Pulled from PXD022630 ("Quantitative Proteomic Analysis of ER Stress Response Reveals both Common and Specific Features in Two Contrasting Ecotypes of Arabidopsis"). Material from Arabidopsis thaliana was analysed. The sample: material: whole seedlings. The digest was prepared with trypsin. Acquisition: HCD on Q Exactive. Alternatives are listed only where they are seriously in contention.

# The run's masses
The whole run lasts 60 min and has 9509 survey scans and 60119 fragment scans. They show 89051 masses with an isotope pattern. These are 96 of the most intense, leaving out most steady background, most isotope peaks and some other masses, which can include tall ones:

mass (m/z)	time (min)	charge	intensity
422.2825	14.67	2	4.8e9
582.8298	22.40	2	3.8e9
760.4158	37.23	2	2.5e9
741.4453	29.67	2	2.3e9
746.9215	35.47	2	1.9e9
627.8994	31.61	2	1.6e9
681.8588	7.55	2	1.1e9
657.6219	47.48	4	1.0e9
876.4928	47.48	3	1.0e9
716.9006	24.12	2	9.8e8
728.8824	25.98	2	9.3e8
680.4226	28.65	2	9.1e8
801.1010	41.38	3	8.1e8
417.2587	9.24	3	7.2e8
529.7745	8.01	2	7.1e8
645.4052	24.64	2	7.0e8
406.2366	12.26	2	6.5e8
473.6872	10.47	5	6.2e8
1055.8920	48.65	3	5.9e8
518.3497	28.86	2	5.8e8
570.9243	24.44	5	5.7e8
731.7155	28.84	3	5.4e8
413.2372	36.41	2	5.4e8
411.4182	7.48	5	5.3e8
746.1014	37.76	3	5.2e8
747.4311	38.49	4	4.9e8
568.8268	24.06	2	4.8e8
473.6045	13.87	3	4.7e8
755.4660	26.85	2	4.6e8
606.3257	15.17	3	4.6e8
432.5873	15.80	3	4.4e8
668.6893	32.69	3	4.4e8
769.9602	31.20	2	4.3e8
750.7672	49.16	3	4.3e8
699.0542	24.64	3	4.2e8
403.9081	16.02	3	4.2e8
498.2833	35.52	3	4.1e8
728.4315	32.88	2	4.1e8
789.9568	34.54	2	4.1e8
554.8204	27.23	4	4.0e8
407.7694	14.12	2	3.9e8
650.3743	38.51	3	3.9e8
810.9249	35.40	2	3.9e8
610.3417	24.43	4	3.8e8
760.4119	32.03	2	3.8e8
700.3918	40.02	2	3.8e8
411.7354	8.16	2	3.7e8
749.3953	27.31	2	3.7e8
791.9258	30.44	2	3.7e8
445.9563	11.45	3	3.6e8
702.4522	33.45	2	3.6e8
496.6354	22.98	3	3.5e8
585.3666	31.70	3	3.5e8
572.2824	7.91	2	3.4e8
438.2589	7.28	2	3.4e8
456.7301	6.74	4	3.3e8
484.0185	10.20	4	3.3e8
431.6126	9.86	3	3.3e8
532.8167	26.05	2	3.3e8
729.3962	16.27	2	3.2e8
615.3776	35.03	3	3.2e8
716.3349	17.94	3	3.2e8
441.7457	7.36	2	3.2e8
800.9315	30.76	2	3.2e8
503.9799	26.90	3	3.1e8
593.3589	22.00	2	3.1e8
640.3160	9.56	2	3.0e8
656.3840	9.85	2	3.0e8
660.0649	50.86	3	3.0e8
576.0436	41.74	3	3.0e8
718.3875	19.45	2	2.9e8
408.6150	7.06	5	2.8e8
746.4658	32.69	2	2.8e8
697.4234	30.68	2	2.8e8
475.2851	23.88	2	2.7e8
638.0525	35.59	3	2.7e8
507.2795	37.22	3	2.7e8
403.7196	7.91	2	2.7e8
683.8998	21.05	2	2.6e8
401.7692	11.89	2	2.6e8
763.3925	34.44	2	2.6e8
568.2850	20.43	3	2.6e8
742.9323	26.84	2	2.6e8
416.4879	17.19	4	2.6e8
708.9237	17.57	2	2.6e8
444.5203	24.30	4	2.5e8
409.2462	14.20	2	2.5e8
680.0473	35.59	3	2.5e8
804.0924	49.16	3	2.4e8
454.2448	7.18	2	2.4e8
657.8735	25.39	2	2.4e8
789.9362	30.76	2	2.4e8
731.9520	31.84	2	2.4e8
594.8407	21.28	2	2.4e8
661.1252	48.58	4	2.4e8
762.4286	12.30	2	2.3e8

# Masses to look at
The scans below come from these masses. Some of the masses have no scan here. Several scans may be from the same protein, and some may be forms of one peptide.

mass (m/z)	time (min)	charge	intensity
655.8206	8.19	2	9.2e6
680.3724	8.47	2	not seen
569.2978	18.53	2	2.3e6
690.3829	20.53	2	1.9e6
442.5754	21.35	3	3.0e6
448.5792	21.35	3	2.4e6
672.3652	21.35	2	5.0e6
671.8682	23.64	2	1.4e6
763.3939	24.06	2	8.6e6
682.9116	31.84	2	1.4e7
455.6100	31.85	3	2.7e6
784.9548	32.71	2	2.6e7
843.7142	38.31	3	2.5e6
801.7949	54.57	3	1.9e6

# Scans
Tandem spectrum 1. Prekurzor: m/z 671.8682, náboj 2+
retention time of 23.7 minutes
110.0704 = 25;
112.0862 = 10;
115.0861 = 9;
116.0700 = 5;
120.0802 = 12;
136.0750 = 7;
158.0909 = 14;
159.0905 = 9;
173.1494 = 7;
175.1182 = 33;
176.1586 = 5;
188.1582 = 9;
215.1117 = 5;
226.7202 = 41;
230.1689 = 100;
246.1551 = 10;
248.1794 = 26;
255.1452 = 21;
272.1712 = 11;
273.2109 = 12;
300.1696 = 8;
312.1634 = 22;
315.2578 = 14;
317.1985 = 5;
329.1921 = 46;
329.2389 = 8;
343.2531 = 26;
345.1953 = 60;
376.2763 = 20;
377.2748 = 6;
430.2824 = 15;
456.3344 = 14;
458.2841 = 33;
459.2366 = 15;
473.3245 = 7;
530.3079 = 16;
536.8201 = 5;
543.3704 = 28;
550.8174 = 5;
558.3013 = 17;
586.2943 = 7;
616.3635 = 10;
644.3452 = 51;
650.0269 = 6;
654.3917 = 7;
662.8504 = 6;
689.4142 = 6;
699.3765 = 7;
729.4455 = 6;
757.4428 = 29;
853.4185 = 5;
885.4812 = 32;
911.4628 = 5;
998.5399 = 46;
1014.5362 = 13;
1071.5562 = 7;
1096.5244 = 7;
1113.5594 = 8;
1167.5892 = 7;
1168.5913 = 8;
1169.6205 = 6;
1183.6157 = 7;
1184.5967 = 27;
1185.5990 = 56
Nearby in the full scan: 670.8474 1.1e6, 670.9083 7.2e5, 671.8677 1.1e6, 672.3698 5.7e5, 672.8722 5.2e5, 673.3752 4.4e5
Call: [TMT6plex]-DIWIQEGPR
Posterior probability: 0.99
Peak labels:
230.17: whole tag
345.20: b1
644.35: b3
998.54: y8
329.19: y3
458.28: b2
175.12: y1
757.44: b4
312.16: y3-NH3
255.15: y2-NH3
430.28: a2
158.09: y1-NH3
1014.54: b6
272.17: y2
112.09: imm(R-NH3)
616.36: a3
159.09: imm(W)
300.17: internal-IW
699.38: y6
1071.56: b7
586.29: y5
729.45: a4
662.85: parent-H2O++
317.20: a1

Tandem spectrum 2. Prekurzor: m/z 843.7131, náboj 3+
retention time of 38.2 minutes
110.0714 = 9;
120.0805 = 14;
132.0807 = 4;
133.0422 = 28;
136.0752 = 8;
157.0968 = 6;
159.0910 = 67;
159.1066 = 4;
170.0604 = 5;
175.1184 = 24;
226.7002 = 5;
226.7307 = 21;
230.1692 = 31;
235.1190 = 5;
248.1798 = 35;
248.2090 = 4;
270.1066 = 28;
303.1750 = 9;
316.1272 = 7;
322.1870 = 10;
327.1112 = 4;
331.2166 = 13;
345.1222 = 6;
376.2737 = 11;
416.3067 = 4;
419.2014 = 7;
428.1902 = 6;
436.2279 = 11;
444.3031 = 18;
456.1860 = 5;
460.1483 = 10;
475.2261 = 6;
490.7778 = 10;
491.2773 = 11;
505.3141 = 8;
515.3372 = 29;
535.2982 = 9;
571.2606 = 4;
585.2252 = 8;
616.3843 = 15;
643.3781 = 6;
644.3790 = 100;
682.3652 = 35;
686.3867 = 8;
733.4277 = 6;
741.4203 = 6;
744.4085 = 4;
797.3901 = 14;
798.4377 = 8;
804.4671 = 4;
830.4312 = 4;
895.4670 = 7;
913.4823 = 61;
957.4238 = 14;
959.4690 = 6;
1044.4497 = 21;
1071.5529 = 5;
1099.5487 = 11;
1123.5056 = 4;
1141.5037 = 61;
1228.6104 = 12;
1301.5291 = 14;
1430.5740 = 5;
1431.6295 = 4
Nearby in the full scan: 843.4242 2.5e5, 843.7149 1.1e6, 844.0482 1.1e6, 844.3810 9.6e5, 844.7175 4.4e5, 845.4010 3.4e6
Call: [TMT6plex]-TLAEPGDWEC[Carbamidomethyl]PSC[Carbamidomethyl]DFVNFR
Posterior probability: 0.99
Peak labels:
644.38: b4
159.09: imm(W)
1141.50: y9
913.48: b7
682.37: y5
230.17: whole tag
515.34: b3
133.04: imm(C(cam))
270.11: internal-PGD
175.12: y1
1044.45: y8
444.30: b2
616.38: a4
1301.53: y10
797.39: y6
957.42: y7
120.08: imm(F)
331.22: b1
1228.61: b9
1099.55: b8
436.23: y3
460.15: internal-PSC[Carbamidomethyl]D
322.19: y2
535.30: y4
585.23: internal-PGDWE
798.44: b6
316.13: internal-WE
419.20: y3-NH3
895.47: b7-H2O
741.42: b5
345.12: internal-C[Carbamidomethyl]PS
1071.55: a8
1430.57: y11
456.19: internal-PGDW
1123.51: y9-H2O
327.11: internal-C[Carbamidomethyl]PS-H2O
571.26: y9++
416.31: a2

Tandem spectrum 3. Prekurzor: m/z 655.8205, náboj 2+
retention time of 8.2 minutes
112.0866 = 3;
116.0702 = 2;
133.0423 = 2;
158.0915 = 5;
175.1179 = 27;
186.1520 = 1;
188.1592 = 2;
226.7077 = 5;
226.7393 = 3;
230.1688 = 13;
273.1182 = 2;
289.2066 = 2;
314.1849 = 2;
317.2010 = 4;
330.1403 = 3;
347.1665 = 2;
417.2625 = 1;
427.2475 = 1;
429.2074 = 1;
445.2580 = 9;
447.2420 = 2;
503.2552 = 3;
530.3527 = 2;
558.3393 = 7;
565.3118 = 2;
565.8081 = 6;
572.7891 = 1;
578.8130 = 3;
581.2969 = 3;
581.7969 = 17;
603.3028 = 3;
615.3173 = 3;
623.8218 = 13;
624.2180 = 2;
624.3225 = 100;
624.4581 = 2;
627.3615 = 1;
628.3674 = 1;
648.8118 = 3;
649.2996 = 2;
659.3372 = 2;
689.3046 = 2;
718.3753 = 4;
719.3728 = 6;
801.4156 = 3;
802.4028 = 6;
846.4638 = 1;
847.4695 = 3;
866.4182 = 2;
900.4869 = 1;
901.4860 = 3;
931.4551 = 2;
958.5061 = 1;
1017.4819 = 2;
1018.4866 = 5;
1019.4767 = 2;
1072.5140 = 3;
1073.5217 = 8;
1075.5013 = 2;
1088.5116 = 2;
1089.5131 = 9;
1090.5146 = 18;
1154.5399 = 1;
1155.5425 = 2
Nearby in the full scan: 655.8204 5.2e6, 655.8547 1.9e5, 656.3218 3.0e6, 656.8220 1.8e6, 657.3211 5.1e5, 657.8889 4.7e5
Call: [TMT6plex]-SQIC[Carbamidomethyl]M[Oxidation]VGDR
Posterior probability: 0.99
Peak labels:
175.12: y1
230.17: whole tag
623.82: parent-CH4SO++
445.26: b2
558.34: b3
158.09: y1-NH3
718.38: b4
317.20: b1
330.14: y3-NH3
112.09: imm(R-NH3)
1072.51: b8-CH4SO
801.42: b5-CH4SO
530.35: a3
289.21: a1
133.04: imm(C(cam))
273.12: y2-NH3
347.17: y3
689.30: y6-CH4SO
429.21: y4-NH3
427.25: b2-H2O
417.26: a2
900.49: b6-CH4SO

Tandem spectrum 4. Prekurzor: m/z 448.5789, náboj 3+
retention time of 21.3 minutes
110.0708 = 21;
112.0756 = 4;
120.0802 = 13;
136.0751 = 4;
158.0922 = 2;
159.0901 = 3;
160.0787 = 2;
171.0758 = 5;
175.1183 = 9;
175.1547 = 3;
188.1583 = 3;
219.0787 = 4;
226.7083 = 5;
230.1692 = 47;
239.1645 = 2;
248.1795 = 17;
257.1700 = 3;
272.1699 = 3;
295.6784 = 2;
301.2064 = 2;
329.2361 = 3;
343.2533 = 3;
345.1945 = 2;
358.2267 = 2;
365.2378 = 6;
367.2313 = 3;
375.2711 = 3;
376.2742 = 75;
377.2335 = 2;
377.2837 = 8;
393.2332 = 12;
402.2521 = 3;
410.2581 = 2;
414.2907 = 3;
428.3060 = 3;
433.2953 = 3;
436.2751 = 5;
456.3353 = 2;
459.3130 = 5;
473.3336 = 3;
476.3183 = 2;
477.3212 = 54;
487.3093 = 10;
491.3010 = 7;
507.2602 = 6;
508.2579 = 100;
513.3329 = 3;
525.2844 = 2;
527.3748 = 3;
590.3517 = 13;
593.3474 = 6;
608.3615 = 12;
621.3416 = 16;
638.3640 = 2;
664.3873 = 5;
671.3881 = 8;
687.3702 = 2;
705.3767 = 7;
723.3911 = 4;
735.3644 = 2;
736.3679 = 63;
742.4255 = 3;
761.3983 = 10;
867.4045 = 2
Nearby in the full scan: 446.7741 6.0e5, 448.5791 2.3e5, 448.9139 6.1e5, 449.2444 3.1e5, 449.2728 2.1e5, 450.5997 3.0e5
Call: [TMT6plex]-YDIDMTK[TMT6plex]
Posterior probability: 0.99
Peak labels:
508.26: b2
376.27: y1
736.37: b4
477.32: y2
230.17: whole tag
621.34: b3
590.35: y3-H2O
608.36: y3
393.23: b1
377.28: y1 M+1
705.38: y4-H2O
365.24: a1
593.35: a3
459.31: y2-H2O
136.08: imm(Y)
723.39: y4
295.68: y3-H2O++
867.40: b5
239.16: y2++

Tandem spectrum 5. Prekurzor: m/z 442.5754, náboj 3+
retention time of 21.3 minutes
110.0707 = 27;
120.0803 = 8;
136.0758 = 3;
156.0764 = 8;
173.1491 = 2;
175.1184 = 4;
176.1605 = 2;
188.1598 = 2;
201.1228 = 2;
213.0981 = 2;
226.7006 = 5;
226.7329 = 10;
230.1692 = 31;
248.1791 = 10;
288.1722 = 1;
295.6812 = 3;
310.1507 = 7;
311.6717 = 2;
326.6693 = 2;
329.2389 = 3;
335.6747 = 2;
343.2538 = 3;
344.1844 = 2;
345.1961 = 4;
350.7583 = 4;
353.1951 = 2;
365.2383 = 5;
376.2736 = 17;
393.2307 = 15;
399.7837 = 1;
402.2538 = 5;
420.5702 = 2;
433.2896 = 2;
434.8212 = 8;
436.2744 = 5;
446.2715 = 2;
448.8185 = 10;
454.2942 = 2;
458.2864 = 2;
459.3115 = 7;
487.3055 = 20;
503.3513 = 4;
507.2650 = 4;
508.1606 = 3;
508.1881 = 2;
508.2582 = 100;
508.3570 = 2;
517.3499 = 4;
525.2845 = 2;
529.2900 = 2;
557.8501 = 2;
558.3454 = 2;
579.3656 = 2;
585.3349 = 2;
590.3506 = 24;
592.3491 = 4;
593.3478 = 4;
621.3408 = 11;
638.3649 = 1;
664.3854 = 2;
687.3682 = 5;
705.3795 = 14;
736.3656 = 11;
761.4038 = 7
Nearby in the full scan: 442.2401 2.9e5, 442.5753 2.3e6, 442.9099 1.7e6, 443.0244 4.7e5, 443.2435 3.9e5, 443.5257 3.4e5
Compared with scan 4, this peptide measures about 18.01 Da lighter. Shared peaks include scan 4's b1, b2, b3, b4 and y1. Moved by the same mass: that scan's y2 to 459.31, y3 to 590.35, y4 to 705.38.
Call: [TMT6plex]-YDIDMT[Dehydrated]K[TMT6plex]
Posterior probability: 0.90
Peak labels:
508.26: b2
230.17: whole tag
590.35: y3
376.27: y1
393.23: b1
705.38: y4
736.37: b4
621.34: b3
459.31: y2
365.24: a1
687.37: y4-H2O
593.35: a3
136.08: imm(Y)
295.68: y3++
353.20: y4++
344.18: y4-H2O++

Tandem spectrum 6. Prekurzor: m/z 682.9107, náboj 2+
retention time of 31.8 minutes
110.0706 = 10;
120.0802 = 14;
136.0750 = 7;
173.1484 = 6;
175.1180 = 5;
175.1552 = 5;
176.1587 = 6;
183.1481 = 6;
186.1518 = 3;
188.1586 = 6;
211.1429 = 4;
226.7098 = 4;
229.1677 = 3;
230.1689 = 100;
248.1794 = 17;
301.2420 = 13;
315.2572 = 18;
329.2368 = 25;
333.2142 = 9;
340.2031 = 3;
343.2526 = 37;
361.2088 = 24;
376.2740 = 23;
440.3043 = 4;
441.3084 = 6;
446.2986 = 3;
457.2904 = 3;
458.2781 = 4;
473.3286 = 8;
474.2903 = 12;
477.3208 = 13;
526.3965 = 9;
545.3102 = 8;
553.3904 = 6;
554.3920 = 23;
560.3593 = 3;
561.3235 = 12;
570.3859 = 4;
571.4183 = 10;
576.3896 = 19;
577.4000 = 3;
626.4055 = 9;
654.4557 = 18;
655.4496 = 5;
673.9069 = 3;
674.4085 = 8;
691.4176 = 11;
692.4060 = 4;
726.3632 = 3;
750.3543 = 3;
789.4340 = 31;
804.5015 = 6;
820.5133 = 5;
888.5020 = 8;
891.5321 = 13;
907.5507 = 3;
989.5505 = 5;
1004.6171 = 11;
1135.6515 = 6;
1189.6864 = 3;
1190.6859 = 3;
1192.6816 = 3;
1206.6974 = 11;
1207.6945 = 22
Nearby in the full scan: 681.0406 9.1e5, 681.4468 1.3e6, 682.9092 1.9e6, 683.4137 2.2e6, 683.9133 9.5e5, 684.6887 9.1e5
Call: [TMT6plex]-ISDFLSPK[TMT6plex]
Posterior probability: 0.95
Peak labels:
230.17: whole tag
343.25: b1
376.27: y1
315.26: a1
120.08: imm(F)
473.33: y2
545.31: b3
674.41: parent-NH3++
820.51: y5
989.55: b7
560.36: y3
673.91: parent-H2O++

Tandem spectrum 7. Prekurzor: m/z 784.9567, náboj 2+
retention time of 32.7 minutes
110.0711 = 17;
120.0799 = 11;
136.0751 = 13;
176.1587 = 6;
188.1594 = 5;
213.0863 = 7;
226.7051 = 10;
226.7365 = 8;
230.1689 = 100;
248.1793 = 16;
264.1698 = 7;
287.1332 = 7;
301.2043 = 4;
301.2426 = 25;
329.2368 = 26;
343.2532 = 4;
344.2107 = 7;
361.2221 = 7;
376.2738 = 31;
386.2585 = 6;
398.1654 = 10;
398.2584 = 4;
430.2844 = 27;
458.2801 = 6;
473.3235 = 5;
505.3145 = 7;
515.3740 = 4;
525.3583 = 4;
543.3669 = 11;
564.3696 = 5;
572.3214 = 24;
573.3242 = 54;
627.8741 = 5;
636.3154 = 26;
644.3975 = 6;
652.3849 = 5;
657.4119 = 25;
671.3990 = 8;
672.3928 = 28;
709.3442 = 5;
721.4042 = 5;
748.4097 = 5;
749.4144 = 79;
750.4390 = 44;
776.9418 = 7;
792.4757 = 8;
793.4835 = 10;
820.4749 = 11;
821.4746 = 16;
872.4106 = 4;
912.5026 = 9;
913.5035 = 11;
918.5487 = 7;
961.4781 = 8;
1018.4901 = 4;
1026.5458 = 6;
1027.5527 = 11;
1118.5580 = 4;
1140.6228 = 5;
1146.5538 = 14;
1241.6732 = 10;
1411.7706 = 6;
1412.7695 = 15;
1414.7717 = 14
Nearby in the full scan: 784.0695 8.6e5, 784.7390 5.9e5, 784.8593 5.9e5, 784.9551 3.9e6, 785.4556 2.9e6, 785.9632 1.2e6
Call: [TMT6plex]-VTINYPFEK[TMT6plex]
Posterior probability: 0.99
Peak labels:
230.17: whole tag
376.27: y1
430.28: b2
329.24: b1
301.24: a1
657.41: b4
136.08: imm(Y)
543.37: b3
820.47: b5
120.08: imm(F)
912.50: y5
792.48: a5
505.31: y2
1026.55: y6
652.38: y3
515.37: a3
525.36: b3-H2O

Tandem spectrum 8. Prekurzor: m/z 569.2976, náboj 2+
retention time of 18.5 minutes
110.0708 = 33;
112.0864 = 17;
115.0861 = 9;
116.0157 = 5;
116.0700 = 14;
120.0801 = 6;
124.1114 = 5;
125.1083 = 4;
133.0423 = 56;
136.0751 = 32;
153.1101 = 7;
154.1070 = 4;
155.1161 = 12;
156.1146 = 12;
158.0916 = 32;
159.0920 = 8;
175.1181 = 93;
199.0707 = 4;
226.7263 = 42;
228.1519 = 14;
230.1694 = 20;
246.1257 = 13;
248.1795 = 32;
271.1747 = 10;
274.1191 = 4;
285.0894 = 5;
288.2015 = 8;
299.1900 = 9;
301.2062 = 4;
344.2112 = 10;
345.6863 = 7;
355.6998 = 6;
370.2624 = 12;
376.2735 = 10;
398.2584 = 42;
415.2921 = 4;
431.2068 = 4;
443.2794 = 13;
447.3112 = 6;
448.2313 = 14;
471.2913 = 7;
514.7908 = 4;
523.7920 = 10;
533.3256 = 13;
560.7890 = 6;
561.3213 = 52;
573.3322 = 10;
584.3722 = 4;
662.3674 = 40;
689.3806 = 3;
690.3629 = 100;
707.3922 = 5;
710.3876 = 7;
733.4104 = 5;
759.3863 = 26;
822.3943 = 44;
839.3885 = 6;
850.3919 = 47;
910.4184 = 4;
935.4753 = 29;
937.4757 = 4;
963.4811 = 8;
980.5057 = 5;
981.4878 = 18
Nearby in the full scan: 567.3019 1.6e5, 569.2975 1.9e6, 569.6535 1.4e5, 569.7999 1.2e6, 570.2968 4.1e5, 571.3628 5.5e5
Call: [TMT6plex]-AM[Oxidation]EIC[Carbamidomethyl]LR
Posterior probability: 0.45
Competing matches: [TMT6plex]-AM[Oxidation]EILC[Carbamidomethyl]R 0.30
Peak labels for the leading candidate:
690.36: b4
175.12: y1
133.04: imm(C(cam))
561.32: y4
850.39: b5
822.39: a5
662.37: a4
158.09: y1-NH3
935.48: a6
230.17: whole tag
112.09: imm(R-NH3)
448.23: b2
271.17: y2-NH3
963.48: b6
288.20: y2
159.09: y1-NH3 M+1
345.69: y5++
560.79: parent-NH3++
301.21: b1
431.21: y3-NH3

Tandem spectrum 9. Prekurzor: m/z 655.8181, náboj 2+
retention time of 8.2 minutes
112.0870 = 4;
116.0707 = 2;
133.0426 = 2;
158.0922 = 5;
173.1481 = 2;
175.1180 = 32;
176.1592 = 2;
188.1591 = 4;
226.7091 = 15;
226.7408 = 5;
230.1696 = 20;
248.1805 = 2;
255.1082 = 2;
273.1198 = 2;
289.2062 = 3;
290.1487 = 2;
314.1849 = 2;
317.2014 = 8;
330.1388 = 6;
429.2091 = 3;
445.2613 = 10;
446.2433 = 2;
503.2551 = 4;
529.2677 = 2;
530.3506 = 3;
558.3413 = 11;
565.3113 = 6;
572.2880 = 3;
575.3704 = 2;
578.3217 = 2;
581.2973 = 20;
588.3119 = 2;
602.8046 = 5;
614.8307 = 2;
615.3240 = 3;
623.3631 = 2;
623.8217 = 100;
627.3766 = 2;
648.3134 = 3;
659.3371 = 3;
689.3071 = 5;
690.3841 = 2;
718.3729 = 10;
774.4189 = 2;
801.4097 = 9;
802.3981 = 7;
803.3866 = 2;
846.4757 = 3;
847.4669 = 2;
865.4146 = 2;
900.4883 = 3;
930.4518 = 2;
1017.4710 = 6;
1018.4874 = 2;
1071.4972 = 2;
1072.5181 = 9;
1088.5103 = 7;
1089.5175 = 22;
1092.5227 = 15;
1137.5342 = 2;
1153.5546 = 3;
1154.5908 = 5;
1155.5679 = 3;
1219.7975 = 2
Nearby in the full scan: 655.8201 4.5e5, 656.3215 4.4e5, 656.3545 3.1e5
Same precursor as scan 3 and at about the same time. The peaks in common include scan 3's b1, b2, b3, b4 and y1.
Call: [TMT6plex]-SQIC[Carbamidomethyl]M[Oxidation]VGDR
Posterior probability: 0.99
Peak labels:
623.82: parent-CH4SO++
175.12: y1
230.17: whole tag
558.34: b3
445.26: b2
718.37: b4
801.41: b5-CH4SO
1072.52: b8-CH4SO
317.20: b1
802.40: y7-CH4SO
330.14: y3-NH3
158.09: y1-NH3
689.31: y6-CH4SO
112.09: imm(R-NH3)
530.35: a3
429.21: y4-NH3
289.21: a1
900.49: b6-CH4SO
690.38: a4
865.41: b5
273.12: y2-NH3
446.24: y4
930.45: y8-CH4SO
133.04: imm(C(cam))
290.15: y2
529.27: y5-CH4SO

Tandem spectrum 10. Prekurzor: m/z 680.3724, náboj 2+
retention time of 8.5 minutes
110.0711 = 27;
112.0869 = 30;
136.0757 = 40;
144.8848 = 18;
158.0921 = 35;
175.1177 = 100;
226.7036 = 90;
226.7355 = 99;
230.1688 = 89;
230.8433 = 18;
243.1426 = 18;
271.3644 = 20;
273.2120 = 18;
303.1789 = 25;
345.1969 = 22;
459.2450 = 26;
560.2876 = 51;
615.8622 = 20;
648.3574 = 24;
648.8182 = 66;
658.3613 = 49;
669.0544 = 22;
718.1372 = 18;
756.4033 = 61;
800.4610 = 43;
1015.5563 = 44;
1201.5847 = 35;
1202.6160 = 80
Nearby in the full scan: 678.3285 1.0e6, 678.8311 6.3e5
Call: [TMT6plex]-DNTPVVTTQR
Posterior probability: 0.99
Peak labels:
175.12: y1
230.17: whole tag
756.40: b5
560.29: b3
1015.56: y9
800.46: y7
158.09: y1-NH3
112.09: imm(R-NH3)
459.25: b2
303.18: y2
345.20: b1

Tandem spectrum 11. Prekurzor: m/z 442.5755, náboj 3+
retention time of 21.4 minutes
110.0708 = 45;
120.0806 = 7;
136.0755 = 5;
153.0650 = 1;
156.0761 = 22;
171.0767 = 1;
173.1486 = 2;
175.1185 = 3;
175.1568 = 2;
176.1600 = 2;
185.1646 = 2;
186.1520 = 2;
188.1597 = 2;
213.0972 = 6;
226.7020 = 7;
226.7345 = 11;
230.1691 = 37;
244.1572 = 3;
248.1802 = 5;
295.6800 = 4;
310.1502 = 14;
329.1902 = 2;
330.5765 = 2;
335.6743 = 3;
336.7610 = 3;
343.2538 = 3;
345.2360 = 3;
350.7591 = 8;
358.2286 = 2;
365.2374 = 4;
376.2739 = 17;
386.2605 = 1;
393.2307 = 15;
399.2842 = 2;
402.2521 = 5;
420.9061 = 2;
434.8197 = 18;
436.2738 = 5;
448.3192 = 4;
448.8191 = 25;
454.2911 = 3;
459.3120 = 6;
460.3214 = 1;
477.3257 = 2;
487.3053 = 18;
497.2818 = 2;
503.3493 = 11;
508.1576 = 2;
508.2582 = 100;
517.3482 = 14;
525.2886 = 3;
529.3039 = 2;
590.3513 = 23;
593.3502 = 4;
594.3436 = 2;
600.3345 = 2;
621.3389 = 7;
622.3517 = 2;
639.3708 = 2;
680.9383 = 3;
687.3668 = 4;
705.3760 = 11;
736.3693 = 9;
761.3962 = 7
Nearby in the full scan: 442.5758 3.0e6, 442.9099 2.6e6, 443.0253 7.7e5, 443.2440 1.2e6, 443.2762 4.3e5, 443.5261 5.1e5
Same precursor as scan 5 and at about the same time. Shared peaks include that scan's b2, b3, b4, y1, y2, y3, y3++ and y4.
Call: [TMT6plex]-YDIDMT[Dehydrated]K[TMT6plex]
Posterior probability: 0.85
Peak labels:
508.26: b2
230.17: whole tag
590.35: y3
376.27: y1
393.23: b1
705.38: y4
736.37: b4
621.34: b3
459.31: y2
136.08: imm(Y)
687.37: y4-H2O
593.35: a3
365.24: a1
295.68: y3++
622.35: b3 M+1
594.34: a3 M+1
460.32: y2 M+1

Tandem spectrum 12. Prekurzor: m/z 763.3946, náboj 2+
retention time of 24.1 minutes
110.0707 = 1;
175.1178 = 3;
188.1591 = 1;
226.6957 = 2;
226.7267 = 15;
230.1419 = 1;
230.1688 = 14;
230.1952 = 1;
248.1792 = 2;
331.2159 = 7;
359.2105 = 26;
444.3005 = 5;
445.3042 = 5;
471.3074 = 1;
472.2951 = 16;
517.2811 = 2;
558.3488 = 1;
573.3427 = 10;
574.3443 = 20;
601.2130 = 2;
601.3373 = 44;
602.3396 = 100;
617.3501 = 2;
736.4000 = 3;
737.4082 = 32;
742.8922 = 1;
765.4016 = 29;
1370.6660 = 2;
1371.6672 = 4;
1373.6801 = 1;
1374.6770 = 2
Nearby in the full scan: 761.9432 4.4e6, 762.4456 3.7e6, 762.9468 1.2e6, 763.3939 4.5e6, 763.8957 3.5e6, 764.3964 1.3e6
Call: not identified

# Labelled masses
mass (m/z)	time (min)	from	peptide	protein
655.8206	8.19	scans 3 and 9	[TMT6plex]-SQIC[Carbamidomethyl]M[Oxidation]VGDR	PGLP1B (or a close relative)
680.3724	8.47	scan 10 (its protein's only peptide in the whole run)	[TMT6plex]-DNTPVVTTQR	SEC3A (or a close relative) (rests on one peptide)
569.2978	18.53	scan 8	[TMT6plex]-AM[Oxidation]EIC[Carbamidomethyl]LR (only a guess)	-
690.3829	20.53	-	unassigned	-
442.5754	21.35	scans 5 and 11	[TMT6plex]-YDIDMT[Dehydrated]K[TMT6plex]	At1g79010 (or a close relative)
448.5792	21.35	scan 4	[TMT6plex]-YDIDMTK[TMT6plex]	At1g79010 (or a close relative)
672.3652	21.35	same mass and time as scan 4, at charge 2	[TMT6plex]-YDIDMTK[TMT6plex]	At1g79010 (or a close relative)
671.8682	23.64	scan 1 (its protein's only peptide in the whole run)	[TMT6plex]-DIWIQEGPR	hypothetical protein (A0A7G2FI33) (rests on one peptide)
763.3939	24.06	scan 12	unassigned	-
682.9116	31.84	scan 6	[TMT6plex]-ISDFLSPK[TMT6plex]	PGLP1B
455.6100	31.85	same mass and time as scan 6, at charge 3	[TMT6plex]-ISDFLSPK[TMT6plex]	PGLP1B
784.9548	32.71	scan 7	[TMT6plex]-VTINYPFEK[TMT6plex]	At1g79010 (or a close relative)
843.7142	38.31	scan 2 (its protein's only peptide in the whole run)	[TMT6plex]-TLAEPGDWEC[Carbamidomethyl]PSC[Carbamidomethyl]DFVNFR	RanBP2-type domain-containing protein (A0A178W414) (rests on one peptide)
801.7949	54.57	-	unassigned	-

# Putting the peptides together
- Scans 3, 6 and 9: 2 peptides of Phosphoglycolate phosphatase 1B, chloroplastic (PGLP1B, P0DKC4). These scans cover residues 299-307 and 351-358 of its 362 residues. 1 of the peptides could also come from a close relative.
- Scans 4, 5, 7 and 11: 2 peptides of NADH dehydrogenase [ubiquinone] iron-sulfur protein 8-A, mitochondrial (At1g79010, Q42599). These scans cover residues 92-100 and 155-161 of its 222 residues. Each could also come from a close relative.